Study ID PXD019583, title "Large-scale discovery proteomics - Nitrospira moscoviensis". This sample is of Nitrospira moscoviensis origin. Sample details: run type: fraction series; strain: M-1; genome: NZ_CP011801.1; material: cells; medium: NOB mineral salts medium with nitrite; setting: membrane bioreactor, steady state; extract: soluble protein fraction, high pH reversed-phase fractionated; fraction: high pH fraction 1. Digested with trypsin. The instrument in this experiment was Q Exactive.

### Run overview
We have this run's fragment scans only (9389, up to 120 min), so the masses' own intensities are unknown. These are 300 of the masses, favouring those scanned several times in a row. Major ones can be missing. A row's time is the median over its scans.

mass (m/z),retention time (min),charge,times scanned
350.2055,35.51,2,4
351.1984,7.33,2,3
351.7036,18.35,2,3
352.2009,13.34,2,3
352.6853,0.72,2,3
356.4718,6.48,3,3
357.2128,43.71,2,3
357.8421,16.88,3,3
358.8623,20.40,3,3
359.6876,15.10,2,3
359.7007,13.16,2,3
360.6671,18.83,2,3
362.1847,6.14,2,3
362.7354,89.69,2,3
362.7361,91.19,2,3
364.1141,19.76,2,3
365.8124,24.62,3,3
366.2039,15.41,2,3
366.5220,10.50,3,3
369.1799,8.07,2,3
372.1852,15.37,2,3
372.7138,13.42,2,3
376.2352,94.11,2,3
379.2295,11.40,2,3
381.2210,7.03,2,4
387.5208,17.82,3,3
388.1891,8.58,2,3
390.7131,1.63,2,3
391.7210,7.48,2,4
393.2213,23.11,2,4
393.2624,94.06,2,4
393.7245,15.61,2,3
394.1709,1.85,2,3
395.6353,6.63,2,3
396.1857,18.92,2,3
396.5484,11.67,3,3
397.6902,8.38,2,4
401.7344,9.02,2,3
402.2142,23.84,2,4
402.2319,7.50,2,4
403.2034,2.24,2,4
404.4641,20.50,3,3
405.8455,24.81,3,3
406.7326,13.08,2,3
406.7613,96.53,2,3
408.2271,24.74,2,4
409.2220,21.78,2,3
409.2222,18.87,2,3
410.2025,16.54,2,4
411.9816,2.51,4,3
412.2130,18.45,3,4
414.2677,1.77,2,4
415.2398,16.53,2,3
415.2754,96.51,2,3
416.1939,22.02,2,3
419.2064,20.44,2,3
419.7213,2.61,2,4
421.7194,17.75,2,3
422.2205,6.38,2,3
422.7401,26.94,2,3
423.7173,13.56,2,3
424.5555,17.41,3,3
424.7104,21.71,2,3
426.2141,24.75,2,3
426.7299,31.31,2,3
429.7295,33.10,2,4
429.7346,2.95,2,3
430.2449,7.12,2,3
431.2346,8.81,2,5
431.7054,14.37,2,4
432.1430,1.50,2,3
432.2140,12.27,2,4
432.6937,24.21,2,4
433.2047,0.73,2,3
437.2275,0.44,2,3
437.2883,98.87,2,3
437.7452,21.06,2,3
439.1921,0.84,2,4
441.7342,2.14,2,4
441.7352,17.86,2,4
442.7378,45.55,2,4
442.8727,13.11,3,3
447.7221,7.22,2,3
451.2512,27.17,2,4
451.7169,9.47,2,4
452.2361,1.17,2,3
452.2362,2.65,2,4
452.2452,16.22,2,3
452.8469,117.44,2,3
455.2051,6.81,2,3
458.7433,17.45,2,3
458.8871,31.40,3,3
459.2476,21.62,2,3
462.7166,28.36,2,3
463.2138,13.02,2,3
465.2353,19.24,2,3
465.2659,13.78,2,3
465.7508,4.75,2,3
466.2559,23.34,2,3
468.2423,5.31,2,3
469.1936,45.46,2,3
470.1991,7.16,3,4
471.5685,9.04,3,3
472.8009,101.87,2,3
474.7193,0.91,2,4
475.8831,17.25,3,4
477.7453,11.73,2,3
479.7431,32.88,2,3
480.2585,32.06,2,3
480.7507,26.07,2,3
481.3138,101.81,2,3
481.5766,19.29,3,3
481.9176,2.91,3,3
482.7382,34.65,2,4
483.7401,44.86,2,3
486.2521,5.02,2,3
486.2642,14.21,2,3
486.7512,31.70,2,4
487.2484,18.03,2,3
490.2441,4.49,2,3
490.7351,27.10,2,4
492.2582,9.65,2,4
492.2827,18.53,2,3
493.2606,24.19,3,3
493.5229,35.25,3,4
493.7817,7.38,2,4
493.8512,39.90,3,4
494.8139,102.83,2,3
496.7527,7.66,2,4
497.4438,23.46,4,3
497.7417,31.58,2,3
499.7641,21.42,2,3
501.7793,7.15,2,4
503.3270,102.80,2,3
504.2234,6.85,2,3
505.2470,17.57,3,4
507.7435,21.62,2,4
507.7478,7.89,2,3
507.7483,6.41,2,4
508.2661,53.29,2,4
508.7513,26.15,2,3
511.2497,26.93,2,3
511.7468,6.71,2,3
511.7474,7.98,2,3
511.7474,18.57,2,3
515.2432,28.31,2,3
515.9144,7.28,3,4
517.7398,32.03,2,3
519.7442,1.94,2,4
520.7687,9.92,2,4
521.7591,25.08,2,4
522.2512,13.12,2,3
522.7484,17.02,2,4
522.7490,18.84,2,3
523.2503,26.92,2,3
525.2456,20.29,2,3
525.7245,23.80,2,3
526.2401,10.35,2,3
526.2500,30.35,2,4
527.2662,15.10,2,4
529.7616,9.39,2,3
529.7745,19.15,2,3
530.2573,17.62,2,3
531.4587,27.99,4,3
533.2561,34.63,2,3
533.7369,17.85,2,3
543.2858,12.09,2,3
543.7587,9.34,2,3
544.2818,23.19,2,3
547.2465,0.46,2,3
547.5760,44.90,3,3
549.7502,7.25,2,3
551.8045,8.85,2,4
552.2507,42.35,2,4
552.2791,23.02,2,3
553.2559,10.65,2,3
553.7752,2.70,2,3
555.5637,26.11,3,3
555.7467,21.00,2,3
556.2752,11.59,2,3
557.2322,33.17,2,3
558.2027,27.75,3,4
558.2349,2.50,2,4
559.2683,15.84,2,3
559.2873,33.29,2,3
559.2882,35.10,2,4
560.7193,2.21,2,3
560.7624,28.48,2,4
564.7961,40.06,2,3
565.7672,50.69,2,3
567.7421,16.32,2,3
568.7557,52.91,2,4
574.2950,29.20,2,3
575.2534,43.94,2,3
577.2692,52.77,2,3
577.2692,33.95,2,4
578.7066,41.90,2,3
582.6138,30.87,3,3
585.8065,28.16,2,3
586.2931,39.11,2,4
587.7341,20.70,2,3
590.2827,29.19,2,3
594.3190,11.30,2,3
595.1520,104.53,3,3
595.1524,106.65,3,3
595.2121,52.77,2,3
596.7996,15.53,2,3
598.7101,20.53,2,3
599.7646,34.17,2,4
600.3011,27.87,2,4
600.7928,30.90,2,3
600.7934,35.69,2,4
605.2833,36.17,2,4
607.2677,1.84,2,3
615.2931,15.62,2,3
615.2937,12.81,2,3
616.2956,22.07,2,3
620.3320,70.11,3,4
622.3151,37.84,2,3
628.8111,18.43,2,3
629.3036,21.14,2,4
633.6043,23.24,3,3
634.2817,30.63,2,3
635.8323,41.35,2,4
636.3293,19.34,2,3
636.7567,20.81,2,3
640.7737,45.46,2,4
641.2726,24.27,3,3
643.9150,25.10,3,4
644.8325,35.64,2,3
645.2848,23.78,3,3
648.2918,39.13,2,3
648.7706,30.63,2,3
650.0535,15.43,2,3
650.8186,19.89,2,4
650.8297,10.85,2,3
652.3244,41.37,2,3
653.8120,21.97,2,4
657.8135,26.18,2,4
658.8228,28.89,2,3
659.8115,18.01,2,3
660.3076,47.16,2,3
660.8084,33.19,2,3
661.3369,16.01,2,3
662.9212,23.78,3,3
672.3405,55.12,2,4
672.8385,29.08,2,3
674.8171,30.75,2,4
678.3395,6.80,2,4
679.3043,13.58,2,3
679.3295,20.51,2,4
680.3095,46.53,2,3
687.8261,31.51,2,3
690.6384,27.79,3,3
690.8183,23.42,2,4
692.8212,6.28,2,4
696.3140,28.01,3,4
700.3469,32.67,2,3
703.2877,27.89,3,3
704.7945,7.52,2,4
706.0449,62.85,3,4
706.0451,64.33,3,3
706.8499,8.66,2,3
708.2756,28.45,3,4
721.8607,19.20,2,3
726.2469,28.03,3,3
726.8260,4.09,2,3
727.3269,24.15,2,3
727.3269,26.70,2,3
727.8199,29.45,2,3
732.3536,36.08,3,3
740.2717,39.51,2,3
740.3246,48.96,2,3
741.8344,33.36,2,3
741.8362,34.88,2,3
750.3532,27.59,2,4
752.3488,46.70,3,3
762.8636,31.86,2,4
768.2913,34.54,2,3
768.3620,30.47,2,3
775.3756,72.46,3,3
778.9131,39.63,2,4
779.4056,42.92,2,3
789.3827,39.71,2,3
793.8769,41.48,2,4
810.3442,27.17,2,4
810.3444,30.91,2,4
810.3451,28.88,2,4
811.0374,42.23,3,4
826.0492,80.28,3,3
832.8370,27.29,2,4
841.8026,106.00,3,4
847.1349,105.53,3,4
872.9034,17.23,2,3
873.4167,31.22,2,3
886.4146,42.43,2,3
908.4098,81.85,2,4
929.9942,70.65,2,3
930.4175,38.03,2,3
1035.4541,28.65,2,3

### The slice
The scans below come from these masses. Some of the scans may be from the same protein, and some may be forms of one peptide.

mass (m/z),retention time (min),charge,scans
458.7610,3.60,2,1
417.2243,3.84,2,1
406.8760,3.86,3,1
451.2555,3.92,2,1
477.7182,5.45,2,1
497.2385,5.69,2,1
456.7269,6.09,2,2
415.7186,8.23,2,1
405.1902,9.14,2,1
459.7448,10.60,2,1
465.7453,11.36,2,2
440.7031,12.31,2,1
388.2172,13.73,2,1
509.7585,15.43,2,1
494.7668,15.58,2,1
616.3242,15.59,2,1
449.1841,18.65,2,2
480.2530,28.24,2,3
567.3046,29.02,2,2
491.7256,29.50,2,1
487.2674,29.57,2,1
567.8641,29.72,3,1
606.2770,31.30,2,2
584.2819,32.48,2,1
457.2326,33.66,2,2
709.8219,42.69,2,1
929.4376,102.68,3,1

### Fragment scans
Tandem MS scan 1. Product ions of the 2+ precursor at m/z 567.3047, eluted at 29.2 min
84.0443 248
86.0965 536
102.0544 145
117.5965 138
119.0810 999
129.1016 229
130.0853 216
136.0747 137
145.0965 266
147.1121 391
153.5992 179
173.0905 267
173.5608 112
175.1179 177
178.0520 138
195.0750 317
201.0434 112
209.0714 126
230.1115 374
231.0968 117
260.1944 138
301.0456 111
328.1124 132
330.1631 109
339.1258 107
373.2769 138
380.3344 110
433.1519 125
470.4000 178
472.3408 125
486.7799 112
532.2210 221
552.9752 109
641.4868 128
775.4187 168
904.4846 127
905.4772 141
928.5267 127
Peak identities: 147.11 y1; 260.19 y2; 373.28 y3; 472.34 y4; 904.48 y8; 230.11 b2; 129.10 y1-H2O; 130.09 y1-NH3; 330.16 internal-TEV; 433.15 internal-SDTE; 84.04 E-H2O immonium; 86.10 L/I immonium; 102.05 E immonium
Hits:
1) TQSDTEVLIK: almost certain
Source protein: asparagine synthase (glutamine-hydrolyzing) (NITMOv2_3492, A0A0K2GGA1)

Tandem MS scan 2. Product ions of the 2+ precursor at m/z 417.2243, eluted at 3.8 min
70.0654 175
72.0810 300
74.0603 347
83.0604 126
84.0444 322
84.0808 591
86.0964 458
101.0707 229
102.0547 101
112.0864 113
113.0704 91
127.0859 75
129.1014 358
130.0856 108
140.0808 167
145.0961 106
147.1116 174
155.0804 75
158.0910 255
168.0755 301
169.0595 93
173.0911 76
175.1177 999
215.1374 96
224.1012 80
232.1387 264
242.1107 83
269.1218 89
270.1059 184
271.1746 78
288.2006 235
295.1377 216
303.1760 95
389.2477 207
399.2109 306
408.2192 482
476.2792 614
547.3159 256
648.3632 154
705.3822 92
Peak identities: 175.12 y1; 288.20 y2; 389.25 y3; 476.28 y4; 547.32 y5; 648.36 y6; 705.38 y7; 271.17 y2-NH3; 168.08 b2-H2O; 169.06 b2-NH3; 269.12 b3-H2O; 270.11 b3-NH3; 101.07 a1; 158.09 a2; 408.22 parent-H2O(2+); 145.10 internal-TA-CO; 155.08 internal-TA-H2O; 173.09 internal-TA; 215.14 internal-TL; 74.06 T immonium; 84.04 Q-NH3 immonium; 86.10 L/I immonium; 112.09 R-NH3 immonium
Hits:
1) QGTASTLR: almost certain
Source protein: Large ribosomal subunit protein uL4 (rplD, A0A0K2G9L7)

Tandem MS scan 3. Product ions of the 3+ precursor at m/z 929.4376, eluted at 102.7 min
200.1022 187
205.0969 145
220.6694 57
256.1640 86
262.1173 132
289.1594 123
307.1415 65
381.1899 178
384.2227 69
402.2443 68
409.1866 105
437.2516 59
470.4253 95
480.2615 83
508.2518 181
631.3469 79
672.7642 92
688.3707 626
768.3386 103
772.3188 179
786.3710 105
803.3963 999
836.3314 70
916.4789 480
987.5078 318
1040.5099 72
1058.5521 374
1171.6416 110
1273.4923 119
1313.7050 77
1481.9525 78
Peak identities: no ion series assigned
Hits: none found
Several fragments fit a peptide of similar m/z: GFGFVEMSSDSEAQAAIAALNGTQLGGR [z=3] - 205.10 b2; 262.12 b3; 289.16 y3; 402.24 y4; 409.19 b4; 508.25 b5; 688.37 y7; 768.34 b7

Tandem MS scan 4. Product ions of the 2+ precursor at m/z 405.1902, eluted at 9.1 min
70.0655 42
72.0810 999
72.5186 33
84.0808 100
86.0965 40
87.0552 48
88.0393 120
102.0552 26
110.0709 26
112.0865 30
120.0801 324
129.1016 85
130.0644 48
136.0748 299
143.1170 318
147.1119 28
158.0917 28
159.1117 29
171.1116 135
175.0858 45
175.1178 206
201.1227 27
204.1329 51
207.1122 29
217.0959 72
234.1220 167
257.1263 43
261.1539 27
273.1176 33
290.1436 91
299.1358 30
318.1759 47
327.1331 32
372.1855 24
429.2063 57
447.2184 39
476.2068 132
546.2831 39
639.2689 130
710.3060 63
Peak identities: 175.12 y1; 290.14 y2; 476.21 y4; 639.27 y5; 710.31 y6; 171.11 b2; 158.09 y1-NH3; 273.12 y2-NH3; 143.12 a2; 72.08 V immonium; 88.04 D immonium; 102.06 E immonium; 112.09 R-NH3 immonium; 136.07 Y immonium
Hits:
1) VAYGEDR: almost certain
Source protein: Putative Acriflavine resistance protein A (NITMOv2_2411, A0A0K2GCZ0)

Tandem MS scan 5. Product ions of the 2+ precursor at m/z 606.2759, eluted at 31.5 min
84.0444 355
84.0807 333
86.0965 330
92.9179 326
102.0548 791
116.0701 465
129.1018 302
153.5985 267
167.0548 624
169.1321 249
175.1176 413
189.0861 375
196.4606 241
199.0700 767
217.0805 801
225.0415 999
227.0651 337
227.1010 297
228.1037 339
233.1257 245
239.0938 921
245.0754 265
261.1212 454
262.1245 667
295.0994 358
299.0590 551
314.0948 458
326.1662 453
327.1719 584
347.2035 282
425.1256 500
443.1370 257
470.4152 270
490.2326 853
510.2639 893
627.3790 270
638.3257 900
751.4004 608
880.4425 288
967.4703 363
Peak identities: 175.12 y1; 347.20 y3; 510.26 y4; 638.33 y5; 751.40 y6; 880.44 y7; 967.47 y8; 245.08 b2; 227.07 b2-H2O; 314.09 b3-H2O; 443.14 b4-H2O; 102.05 a1; 217.08 a2; 84.04 E-H2O immonium; 86.10 L/I immonium
Hits:
1) EDSELQYATR: almost certain
Source protein: Putative Acriflavine resistance protein A (NITMOv2_2411, A0A0K2GCZ0)

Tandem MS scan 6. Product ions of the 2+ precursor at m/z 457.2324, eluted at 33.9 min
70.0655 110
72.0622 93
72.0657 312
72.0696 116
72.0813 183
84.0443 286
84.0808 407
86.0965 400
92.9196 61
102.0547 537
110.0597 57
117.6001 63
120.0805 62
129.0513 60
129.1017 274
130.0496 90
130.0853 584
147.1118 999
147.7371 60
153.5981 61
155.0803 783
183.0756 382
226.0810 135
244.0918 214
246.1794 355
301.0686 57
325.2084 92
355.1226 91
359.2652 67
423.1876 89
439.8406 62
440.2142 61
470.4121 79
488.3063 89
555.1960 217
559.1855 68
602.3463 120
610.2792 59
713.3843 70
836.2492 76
Peak identities: 147.11 y1; 246.18 y2; 359.27 y3; 488.31 y4; 602.35 y5; 183.08 b2; 555.20 b5; 129.10 y1-H2O; 130.09 y1-NH3; 713.38 y6-H2O; 84.04 a1; 155.08 a2; 226.08 internal-EN-H2O; 244.09 internal-EN; 72.08 V immonium; 84.08 K-NH3 immonium; 86.10 L/I immonium; 102.05 E immonium
Hits:
1) [Gln->pyro-Glu]-QAENELVK: almost certain
Source protein: Putative Acriflavine resistance protein A (NITMOv2_2411, A0A0K2GCZ0)

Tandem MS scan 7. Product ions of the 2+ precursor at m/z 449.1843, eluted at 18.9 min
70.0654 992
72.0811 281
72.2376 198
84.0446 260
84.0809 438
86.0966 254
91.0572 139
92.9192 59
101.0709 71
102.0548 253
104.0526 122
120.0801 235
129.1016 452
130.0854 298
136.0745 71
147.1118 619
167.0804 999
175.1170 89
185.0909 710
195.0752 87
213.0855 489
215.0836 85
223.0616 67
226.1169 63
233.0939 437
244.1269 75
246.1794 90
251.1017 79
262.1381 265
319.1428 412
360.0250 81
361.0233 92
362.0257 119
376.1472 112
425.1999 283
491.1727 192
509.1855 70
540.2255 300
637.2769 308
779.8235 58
Peak identities: 147.11 y1; 262.14 y2; 425.20 y3; 540.23 y4; 637.28 y5; 319.14 y5(2+); 129.10 y1-H2O; 130.09 y1-NH3; 244.13 y2-H2O; 376.15 y6-NH3(2+); 102.05 a1; 233.09 a2; 185.09 internal-PD-CO; 213.09 internal-PD; 491.17 internal-PDYD; 70.07 P immonium; 84.04 E-H2O immonium; 84.08 K-NH3 immonium; 104.05 M immonium; 136.07 Y immonium
Hits:
1) EMPDYDK: almost certain
Source protein: phosphoserine phosphatase (thrH, A0A0K2GIK2)

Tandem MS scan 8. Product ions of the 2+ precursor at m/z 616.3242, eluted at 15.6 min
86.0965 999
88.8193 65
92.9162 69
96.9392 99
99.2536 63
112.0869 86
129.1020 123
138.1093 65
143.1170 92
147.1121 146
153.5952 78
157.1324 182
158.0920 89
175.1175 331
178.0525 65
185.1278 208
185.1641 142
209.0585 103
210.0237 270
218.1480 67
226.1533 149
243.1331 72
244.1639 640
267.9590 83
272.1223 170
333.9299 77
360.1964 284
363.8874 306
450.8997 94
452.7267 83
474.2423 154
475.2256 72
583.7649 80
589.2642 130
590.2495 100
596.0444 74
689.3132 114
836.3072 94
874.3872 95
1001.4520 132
Peak identities: no ion series assigned
Hits: no reliable match

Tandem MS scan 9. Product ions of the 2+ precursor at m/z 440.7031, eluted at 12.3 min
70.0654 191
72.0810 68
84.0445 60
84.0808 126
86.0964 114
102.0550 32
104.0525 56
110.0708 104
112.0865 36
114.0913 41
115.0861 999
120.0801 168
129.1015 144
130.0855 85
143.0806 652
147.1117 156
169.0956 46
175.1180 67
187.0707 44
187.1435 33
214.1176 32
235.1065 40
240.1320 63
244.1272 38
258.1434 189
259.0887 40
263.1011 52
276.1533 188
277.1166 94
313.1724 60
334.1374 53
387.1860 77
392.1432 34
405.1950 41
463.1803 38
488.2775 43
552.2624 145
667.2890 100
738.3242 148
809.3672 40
Peak identities: 147.11 y1; 276.15 y2; 405.20 y3; 552.26 y4; 667.29 y5; 738.32 y6; 809.37 y7; 143.08 b2; 214.12 b3; 129.10 y1-H2O; 130.09 y1-NH3; 258.14 y2-H2O; 387.19 y3-H2O; 115.09 a2; 187.07 internal-AD; 235.11 internal-DF-CO; 259.09 internal-EE; 263.10 internal-DF; 277.12 internal-FE; 334.14 internal-ADF; 392.14 internal-DFE; 463.18 internal-ADFE; 84.04 E-H2O immonium; 84.08 K-NH3 immonium; 102.06 E immonium; 120.08 F immonium
Hits:
1) AAADFEEK: almost certain
Source protein: Uncharacterized protein (NITMOv2_0183, A0A0K2G6Q0)

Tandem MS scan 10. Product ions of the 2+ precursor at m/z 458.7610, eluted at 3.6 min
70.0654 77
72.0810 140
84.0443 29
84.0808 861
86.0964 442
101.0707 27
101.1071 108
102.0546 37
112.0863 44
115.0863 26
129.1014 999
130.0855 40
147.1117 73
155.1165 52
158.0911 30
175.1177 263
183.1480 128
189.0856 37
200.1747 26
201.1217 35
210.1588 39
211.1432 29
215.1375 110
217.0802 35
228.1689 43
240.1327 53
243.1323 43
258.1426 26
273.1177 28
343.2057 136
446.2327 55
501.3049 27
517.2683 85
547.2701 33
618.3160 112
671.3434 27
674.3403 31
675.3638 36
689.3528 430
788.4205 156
Peak identities: 175.12 y1; 446.23 y4; 517.27 y5; 618.32 y6; 689.35 y7; 788.42 y8; 228.17 b2; 158.09 y1-NH3; 273.12 y2-NH3; 671.34 y7-H2O; 210.16 b2-H2O; 211.14 b2-NH3; 101.11 a1; 200.17 a2; 72.08 V immonium; 84.08 K-NH3 immonium; 112.09 R-NH3 immonium
Hits:
1) KVATAGVDR: almost certain
Source protein: Bifunctional uridylyltransferase/uridylyl-removing enzyme (glnD, A0A0K2GAR8)

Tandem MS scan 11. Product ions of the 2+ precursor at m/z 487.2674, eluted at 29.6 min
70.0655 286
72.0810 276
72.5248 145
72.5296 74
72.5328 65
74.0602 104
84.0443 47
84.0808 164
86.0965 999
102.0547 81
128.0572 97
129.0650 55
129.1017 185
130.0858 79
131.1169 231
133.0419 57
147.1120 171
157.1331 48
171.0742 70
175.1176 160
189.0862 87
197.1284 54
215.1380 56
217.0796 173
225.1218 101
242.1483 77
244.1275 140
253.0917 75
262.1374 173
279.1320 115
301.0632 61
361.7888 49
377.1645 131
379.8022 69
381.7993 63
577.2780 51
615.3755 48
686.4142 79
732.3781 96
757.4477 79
Peak identities: 175.12 y1; 615.38 y5; 686.41 y6; 757.45 y7; 217.08 b2; 74.06 a1; 189.09 a2; 72.08 V immonium; 84.04 E-H2O immonium; 86.10 L/I immonium; 102.05 E immonium
Hits:
1) TDAAEVIVR: almost certain
Source protein: UDP-N-acetylglucosamine--N-acetylmuramyl-(pentapeptide) pyrophosphoryl-undecaprenol N-acetylglucosamine transferase (murG, A0A0K2G7X5)

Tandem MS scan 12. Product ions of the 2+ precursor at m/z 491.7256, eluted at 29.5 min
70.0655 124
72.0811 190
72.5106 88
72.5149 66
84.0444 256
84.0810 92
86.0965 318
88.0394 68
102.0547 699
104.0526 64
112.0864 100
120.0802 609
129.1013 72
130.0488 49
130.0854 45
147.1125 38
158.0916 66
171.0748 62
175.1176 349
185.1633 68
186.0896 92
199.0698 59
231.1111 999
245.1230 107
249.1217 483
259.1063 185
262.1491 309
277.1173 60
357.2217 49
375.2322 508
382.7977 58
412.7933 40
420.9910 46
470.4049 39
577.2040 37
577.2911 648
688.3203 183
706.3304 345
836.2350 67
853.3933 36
Peak identities: 175.12 y1; 262.15 y2; 375.23 y3; 577.29 y5; 706.33 y6; 853.39 y7; 277.12 b2; 158.09 y1-NH3; 245.12 y2-NH3; 357.22 y3-H2O; 688.32 y6-H2O; 259.11 b2-H2O; 102.05 a1; 249.12 a2; 84.04 E-H2O immonium; 86.10 L/I immonium; 88.04 D immonium; 112.09 R-NH3 immonium; 120.08 F immonium
Hits:
1) EFESDLSR: almost certain
Source protein: asparagine synthase (glutamine-hydrolyzing) (NITMOv2_3492, A0A0K2GGA1)

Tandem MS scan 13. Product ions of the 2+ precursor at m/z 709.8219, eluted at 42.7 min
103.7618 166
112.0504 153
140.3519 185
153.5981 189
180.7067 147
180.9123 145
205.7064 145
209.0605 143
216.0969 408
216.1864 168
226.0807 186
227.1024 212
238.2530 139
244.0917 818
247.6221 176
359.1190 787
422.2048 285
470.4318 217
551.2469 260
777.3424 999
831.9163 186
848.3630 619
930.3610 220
Peak identities: 422.20 y4; 551.25 y5; 777.34 y7; 244.09 b2; 359.12 b3; 226.08 b2-H2O; 216.10 a2; 227.10 internal-PE
Hits:
1) NEDVLAPEEMGSK: highly likely
Source protein: HipA-like C-terminal domain-containing protein (NITMOv2_1462, A0A0K2GAI4)

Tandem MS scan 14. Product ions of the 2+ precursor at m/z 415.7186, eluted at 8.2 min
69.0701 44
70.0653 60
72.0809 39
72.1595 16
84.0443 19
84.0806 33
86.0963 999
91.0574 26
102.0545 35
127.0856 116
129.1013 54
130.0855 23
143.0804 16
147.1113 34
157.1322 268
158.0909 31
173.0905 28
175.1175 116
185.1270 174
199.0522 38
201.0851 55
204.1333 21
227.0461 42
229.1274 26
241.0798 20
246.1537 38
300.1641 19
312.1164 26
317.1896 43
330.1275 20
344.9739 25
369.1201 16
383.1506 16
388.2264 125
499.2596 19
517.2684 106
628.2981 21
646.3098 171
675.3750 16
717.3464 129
Peak identities: 175.12 y1; 246.15 y2; 317.19 y3; 388.23 y4; 517.27 y5; 646.31 y6; 717.35 y7; 185.13 b2; 158.09 y1-NH3; 229.13 y2-NH3; 300.16 y3-NH3; 499.26 y5-H2O; 628.30 y6-H2O; 157.13 a2; 143.08 internal-AA; 173.09 internal-AE-CO; 201.09 internal-AE; 312.12 internal-AEE-H2O; 330.13 internal-AEE; 84.04 E-H2O immonium; 86.10 L/I immonium; 102.05 E immonium
Hits:
1) IAEEAAAR: almost certain
Source protein: Bifunctional uridylyltransferase/uridylyl-removing enzyme (glnD, A0A0K2GAR8)

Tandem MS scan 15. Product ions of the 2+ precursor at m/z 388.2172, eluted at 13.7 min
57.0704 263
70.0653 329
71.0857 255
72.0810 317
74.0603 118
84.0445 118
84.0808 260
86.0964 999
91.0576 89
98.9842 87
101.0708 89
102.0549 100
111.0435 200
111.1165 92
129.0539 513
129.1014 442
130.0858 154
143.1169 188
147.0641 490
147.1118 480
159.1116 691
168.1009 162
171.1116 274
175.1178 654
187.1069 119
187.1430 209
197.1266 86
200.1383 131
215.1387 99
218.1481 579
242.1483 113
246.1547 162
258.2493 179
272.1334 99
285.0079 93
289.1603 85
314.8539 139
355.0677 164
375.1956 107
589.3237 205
Peak identities: 175.12 y1; 246.15 y2; 375.20 y3; 589.32 y5; 187.11 b2; 159.11 a2; 72.08 V immonium; 74.06 T immonium; 84.04 E-H2O immonium; 86.10 L/I immonium; 102.05 E immonium
Hits:
1) SVTLEAR: highly likely
Source protein: histidine kinase (NITMOv2_1865, A0A0K2GBF4)

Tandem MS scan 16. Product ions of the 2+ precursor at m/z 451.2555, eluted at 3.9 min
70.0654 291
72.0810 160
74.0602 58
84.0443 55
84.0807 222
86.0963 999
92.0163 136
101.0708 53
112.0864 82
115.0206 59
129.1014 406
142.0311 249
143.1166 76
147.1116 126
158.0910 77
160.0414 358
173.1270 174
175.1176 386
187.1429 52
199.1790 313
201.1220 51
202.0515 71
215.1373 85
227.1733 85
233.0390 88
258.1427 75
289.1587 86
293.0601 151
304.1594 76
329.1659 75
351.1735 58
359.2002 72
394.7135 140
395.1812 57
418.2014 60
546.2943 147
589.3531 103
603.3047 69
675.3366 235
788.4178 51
Peak identities: 175.12 y1; 289.16 y2; 418.20 y3; 546.29 y4; 675.34 y5; 788.42 y6; 394.71 y6(2+); 227.17 b2; 158.09 y1-NH3; 329.17 y5-H2O(2+); 199.18 a2; 258.14 internal-EK; 84.04 E-H2O immonium; 84.08 K-NH3 immonium; 86.10 L/I immonium; 112.09 R-NH3 immonium
Hits:
1) LLEKENR: almost certain
Source protein: protein-secreting ATPase (gspE, A0A0K2GD48)

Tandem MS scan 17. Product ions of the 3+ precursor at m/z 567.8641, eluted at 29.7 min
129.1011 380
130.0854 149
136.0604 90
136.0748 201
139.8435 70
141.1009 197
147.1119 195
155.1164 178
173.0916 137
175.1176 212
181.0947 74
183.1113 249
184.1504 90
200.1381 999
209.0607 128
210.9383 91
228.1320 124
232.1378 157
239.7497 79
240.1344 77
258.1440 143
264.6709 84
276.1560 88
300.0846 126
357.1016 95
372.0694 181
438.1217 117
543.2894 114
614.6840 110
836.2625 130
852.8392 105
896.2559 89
Peak identities: no ion series assigned
Hits: not identified

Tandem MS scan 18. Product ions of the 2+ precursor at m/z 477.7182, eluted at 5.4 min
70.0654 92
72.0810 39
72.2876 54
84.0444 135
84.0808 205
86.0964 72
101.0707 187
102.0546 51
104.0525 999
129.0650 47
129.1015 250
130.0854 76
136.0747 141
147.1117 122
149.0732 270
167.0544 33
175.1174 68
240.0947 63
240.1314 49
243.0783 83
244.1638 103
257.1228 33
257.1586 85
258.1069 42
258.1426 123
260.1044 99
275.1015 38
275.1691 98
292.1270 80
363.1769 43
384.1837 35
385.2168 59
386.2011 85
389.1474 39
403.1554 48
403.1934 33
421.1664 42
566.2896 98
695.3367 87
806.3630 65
Peak identities: 147.11 y1; 275.17 y2; 566.29 y4; 695.34 y5; 260.10 b2; 389.15 b3; 129.10 y1-H2O; 130.09 y1-NH3; 257.16 y2-H2O; 258.14 y2-NH3; 385.22 y3-H2O; 386.20 y3-NH3; 806.36 y6-NH3; 403.19 y6-H2O(2+); 243.08 b2-NH3; 240.09 internal-QE-H2O; 257.12 internal-QQ; 258.11 internal-QE; 292.13 internal-YQ; 403.16 internal-QEY-H2O; 421.17 internal-QEY; 84.04 E-H2O immonium; 84.08 K-NH3 immonium; 101.07 Q immonium; 102.05 E immonium; 104.05 M immonium; 136.07 Y immonium
Hits:
1) MQEYQQK: highly likely
Source protein: Putative Outer membrane chaperone Skp (Modular protein) (NITMOv2_3539, A0A0K2GG71)

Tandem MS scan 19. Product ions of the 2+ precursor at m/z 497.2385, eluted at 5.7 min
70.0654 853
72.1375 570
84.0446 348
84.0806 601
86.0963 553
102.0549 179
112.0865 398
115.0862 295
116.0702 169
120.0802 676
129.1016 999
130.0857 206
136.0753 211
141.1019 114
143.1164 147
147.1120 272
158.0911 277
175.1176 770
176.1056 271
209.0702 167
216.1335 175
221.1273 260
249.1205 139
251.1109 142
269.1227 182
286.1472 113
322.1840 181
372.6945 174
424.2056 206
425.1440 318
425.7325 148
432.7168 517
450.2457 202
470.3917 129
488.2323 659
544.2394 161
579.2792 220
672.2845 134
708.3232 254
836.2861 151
Peak identities: 175.12 y1; 322.18 y2; 450.25 y3; 579.28 y4; 708.32 y5; 432.72 y6(2+); 286.15 b2; 544.24 b4; 672.28 b5; 158.09 y1-NH3; 424.21 y6-NH3(2+); 269.12 b2-NH3; 102.05 a1; 488.23 parent-H2O(2+); 84.04 E-H2O immonium; 112.09 R-NH3 immonium; 120.08 F immonium
Hits:
1) EREEQFR: almost certain
Source protein: Putative Outer membrane chaperone Skp (Modular protein) (NITMOv2_3539, A0A0K2GG71)

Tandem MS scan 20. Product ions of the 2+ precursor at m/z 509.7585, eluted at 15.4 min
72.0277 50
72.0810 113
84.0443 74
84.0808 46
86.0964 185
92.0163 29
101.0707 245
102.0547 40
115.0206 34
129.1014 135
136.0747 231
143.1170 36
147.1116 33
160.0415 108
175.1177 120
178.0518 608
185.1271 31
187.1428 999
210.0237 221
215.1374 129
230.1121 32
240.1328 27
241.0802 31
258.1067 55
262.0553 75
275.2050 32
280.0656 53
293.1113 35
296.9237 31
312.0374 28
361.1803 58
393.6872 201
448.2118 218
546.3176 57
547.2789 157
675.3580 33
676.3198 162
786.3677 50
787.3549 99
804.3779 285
Peak identities: 175.12 y1; 361.18 y3; 448.21 y4; 547.28 y5; 676.32 y6; 804.38 y7; 215.14 b2; 786.37 y7-H2O; 787.35 y7-NH3; 393.69 y7-H2O(2+); 187.14 a2; 230.11 internal-QE-CO; 258.11 internal-QE; 72.08 V immonium; 84.04 E-H2O immonium; 86.10 L/I immonium; 101.07 Q immonium; 102.05 E immonium
Hits:
1) TIQEVSGER: almost certain
Source protein: Bifunctional uridylyltransferase/uridylyl-removing enzyme (glnD, A0A0K2GAR8)

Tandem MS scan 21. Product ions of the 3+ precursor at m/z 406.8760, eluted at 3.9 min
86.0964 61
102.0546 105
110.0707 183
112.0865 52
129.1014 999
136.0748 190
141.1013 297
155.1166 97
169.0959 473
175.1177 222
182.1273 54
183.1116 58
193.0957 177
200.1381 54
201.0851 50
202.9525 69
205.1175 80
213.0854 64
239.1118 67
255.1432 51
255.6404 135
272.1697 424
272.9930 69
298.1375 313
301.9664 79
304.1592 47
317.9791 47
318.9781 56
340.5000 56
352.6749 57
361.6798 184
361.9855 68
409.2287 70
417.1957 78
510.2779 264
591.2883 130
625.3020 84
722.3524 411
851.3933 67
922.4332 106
Peak identities: 175.12 y1; 272.17 y2; 409.23 y3; 205.12 y3(2+); 510.28 y4; 255.64 y4(2+); 625.30 y5; 722.35 y6; 361.68 y6(2+); 851.39 y7; 922.43 y8; 340.50 y9(3+); 200.14 b2; 255.14 y2-NH3; 352.67 y6-H2O(2+); 417.20 y7-H2O(2+); 182.13 b2-H2O; 183.11 b2-NH3; 141.10 internal-AP-CO; 169.10 internal-AP; 201.09 internal-AE; 213.09 internal-PD; 239.11 internal-TH; 298.14 internal-PAE; 102.05 E immonium; 110.07 H immonium; 112.09 R-NH3 immonium
Hits:
1) KAPAEPDTHPR: almost certain
Source protein: Putative Acriflavine resistance protein A (NITMOv2_2411, A0A0K2GCZ0)

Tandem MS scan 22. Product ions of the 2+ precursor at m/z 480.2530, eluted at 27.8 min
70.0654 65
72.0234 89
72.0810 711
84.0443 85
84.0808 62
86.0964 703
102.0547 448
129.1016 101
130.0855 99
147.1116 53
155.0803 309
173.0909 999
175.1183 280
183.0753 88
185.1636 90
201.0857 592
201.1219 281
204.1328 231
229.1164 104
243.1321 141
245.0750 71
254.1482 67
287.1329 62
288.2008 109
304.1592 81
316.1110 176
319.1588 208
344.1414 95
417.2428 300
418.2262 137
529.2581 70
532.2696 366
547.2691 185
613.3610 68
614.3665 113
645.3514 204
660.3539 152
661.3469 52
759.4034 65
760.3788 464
Peak identities: 147.11 y1; 204.13 y2; 319.16 y3; 418.23 y4; 547.27 y5; 660.35 y6; 201.09 b2; 129.10 y1-H2O; 130.09 y1-NH3; 529.26 y5-H2O; 183.08 b2-H2O; 102.05 a1; 173.09 a2; 201.12 internal-EV-CO; 229.12 internal-EV; 243.13 internal-LE; 344.14 internal-EVD; 72.08 V immonium; 84.04 E-H2O immonium; 84.08 K-NH3 immonium; 86.10 L/I immonium
Hits:
1) EAVLEVDGK: almost certain
Source protein: Putative Acriflavine resistance protein A (NITMOv2_2411, A0A0K2GCZ0)
Probable second peptide in the scan: AEDIDIER [z=2] - 175.12 y1; 304.16 y2; 316.11 b3; 417.24 y3; 532.27 y4; 645.35 y5; 760.38 y6

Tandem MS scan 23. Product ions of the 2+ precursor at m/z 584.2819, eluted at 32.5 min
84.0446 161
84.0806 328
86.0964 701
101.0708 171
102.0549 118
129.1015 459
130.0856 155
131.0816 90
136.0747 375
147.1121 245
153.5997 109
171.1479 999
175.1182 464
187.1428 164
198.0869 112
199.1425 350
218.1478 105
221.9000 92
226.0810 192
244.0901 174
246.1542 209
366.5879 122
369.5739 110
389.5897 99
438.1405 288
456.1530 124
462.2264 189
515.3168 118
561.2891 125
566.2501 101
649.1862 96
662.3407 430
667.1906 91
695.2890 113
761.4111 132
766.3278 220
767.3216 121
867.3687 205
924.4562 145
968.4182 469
Peak identities: 175.12 y1; 246.15 y2; 462.23 y4; 561.29 y5; 662.34 y6; 761.41 y7; 244.09 b2; 226.08 b2-H2O; 101.07 a1; 84.04 E-H2O immonium; 102.05 E immonium; 136.07 Y immonium
Hits:
1) QDYVTVSEAR: almost certain
Source protein: Bifunctional uridylyltransferase/uridylyl-removing enzyme (glnD, A0A0K2GAR8)

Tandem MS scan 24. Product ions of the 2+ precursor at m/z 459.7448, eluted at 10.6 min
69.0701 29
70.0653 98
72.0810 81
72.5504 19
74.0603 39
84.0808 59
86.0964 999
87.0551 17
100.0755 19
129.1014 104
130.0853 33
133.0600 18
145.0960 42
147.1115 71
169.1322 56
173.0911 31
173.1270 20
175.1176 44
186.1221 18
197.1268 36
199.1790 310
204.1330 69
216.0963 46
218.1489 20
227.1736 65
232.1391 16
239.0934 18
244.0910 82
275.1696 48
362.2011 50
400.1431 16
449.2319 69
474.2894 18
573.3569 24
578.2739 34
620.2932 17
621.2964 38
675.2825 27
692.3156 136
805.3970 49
Peak identities: 147.11 y1; 204.13 y2; 275.17 y3; 362.20 y4; 449.23 y5; 578.27 y6; 692.32 y7; 805.40 y8; 227.17 b2; 129.10 y1-H2O; 130.09 y1-NH3; 186.12 y2-H2O; 173.09 y4-NH3(2+); 675.28 y7-NH3; 199.18 a2; 216.10 internal-SAG; 244.09 internal-NE; 84.08 K-NH3 immonium; 86.10 L/I immonium; 87.06 N immonium
Hits:
1) ILNESSAGK: almost certain
Source protein: Putative Outer membrane chaperone Skp (Modular protein) (NITMOv2_3539, A0A0K2GG71)

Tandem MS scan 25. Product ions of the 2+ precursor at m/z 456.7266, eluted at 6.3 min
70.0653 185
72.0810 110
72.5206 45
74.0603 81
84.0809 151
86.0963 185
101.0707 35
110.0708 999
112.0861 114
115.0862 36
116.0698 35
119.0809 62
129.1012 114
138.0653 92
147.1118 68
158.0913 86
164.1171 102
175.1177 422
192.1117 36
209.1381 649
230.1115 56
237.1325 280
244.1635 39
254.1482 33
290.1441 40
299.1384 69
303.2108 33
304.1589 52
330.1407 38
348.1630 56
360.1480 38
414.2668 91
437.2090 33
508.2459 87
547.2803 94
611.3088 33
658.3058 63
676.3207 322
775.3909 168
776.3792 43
Peak identities: 175.12 y1; 290.14 y2; 547.28 y5; 676.32 y6; 775.39 y7; 237.13 b2; 158.09 y1-NH3; 360.15 y3-NH3; 658.31 y6-H2O; 348.16 b3-H2O; 209.14 a2; 72.08 V immonium; 86.10 L/I immonium; 110.07 H immonium; 112.09 R-NH3 immonium
Hits:
1) HVEGLSDR: almost certain
Source protein: Bifunctional uridylyltransferase/uridylyl-removing enzyme (glnD, A0A0K2GAR8)

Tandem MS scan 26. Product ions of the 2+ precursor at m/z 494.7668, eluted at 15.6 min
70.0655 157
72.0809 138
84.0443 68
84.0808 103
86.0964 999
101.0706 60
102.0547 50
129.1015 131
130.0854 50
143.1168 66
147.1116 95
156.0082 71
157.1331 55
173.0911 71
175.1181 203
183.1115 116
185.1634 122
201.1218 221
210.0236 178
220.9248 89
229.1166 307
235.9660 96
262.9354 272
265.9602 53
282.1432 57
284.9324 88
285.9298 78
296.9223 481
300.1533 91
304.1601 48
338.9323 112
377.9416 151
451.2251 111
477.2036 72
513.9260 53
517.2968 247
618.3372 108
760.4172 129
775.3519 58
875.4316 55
Peak identities: 147.11 y1; 517.30 y5; 618.34 y6; 760.42 y8; 875.43 y9; 229.12 b2; 300.15 b3; 129.10 y1-H2O; 130.09 y1-NH3; 282.14 b3-H2O; 201.12 a2; 173.09 internal-AT; 70.07 P immonium; 84.08 K-NH3 immonium; 86.10 L/I immonium
Hits:
1) LDAATPTTAK: almost certain
Source protein: Putative Acriflavine resistance protein A (NITMOv2_2411, A0A0K2GCZ0)

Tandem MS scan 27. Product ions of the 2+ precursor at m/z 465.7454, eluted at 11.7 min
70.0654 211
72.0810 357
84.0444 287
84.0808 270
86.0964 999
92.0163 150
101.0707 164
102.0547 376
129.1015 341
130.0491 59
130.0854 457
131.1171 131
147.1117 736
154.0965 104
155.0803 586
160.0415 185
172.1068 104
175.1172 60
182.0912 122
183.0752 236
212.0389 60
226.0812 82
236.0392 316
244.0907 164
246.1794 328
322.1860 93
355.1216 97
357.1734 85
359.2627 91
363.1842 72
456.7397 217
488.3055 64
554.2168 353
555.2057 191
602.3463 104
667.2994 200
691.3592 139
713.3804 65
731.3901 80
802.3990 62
Against scan 6, this peptide measures about 17.03 Da heavier. Recurring here: that scan's y1, y2, y3, y4 and y5.
Peak identities: 147.11 y1; 246.18 y2; 359.26 y3; 488.31 y4; 602.35 y5; 731.39 y6; 129.10 y1-H2O; 130.09 y1-NH3; 713.38 y6-H2O; 182.09 b2-H2O; 183.08 b2-NH3; 554.22 b5-H2O; 555.21 b5-NH3; 667.30 b6-H2O; 101.07 a1; 172.11 a2; 456.74 parent-H2O(2+); 226.08 internal-EN-H2O; 244.09 internal-EN; 357.17 internal-NEL; 72.08 V immonium; 84.04 E-H2O immonium; 84.08 K-NH3 immonium; 86.10 L/I immonium; 102.05 E immonium
Hits:
1) QAENELVK: almost certain
Source protein: Putative Acriflavine resistance protein A (NITMOv2_2411, A0A0K2GCZ0)

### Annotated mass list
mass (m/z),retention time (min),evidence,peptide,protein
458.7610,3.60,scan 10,KVATAGVDR,glnD
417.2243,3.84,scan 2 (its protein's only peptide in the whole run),QGTASTLR,rplD (rests on one peptide)
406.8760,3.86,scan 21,KAPAEPDTHPR,Putative Acriflavine resistance protein A (A0A0K2GCZ0)
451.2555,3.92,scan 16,LLEKENR,gspE
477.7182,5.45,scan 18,MQEYQQK,Putative Outer membrane chaperone Skp (Modular protein) (A0A0K2GG71)
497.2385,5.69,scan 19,EREEQFR,Putative Outer membrane chaperone Skp (Modular protein) (A0A0K2GG71)
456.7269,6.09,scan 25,HVEGLSDR,glnD
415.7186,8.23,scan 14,IAEEAAAR,glnD
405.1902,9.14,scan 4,VAYGEDR,Putative Acriflavine resistance protein A (A0A0K2GCZ0)
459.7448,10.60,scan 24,ILNESSAGK,Putative Outer membrane chaperone Skp (Modular protein) (A0A0K2GG71)
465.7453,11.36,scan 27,QAENELVK,Putative Acriflavine resistance protein A (A0A0K2GCZ0)
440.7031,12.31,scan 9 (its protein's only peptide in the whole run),AAADFEEK,Uncharacterized protein (A0A0K2G6Q0) (rests on one peptide)
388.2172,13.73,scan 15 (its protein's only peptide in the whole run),SVTLEAR,histidine kinase (A0A0K2GBF4) (rests on one peptide)
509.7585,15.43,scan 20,TIQEVSGER,glnD
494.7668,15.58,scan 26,LDAATPTTAK,Putative Acriflavine resistance protein A (A0A0K2GCZ0)
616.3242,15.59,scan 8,unknown,-
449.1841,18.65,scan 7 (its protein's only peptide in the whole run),EMPDYDK,thrH (rests on one peptide)
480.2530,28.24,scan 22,EAVLEVDGK,Putative Acriflavine resistance protein A (A0A0K2GCZ0)
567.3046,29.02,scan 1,TQSDTEVLIK,asparagine synthase (glutamine-hydrolyzing) (A0A0K2GGA1)
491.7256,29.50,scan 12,EFESDLSR,asparagine synthase (glutamine-hydrolyzing) (A0A0K2GGA1)
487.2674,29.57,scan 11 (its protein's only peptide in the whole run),TDAAEVIVR,murG (rests on one peptide)
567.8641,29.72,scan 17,unknown,-
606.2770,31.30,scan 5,EDSELQYATR,Putative Acriflavine resistance protein A (A0A0K2GCZ0)
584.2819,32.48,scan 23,QDYVTVSEAR,glnD
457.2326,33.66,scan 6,[Gln->pyro-Glu]-QAENELVK,Putative Acriflavine resistance protein A (A0A0K2GCZ0)
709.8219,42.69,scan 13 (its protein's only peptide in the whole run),NEDVLAPEEMGSK,HipA-like C-terminal domain-containing protein (A0A0K2GAI4) (rests on one peptide)
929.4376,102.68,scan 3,unknown,-

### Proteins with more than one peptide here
- Scans 1 and 12: 2 peptides of asparagine synthase (glutamine-hydrolyzing) (NITMOv2_3492, A0A0K2GGA1). These scans cover residues 100-109 and 333-340 of its 606 residues.
- Scans 4, 5, 6, 21, 22, 26 and 27: 6 peptides of Putative Acriflavine resistance protein A (NITMOv2_2411, A0A0K2GCZ0). These scans cover residues 38-58, 79-85, 132-141, 162-169 and 329-337 of its 392 residues.
- Scans 10, 14, 20, 23 and 25: 5 peptides of Bifunctional uridylyltransferase/uridylyl-removing enzyme (glnD, A0A0K2GAR8). These scans cover residues 174-182, 247-256, 396-403, 518-525 and 608-616 of its 891 residues.
- Scans 18, 19 and 24: 3 peptides of Putative Outer membrane chaperone Skp (Modular protein) (NITMOv2_3539, A0A0K2GG71). These scans cover residues 99-107, 152-158 and 161-167 of its 237 residues.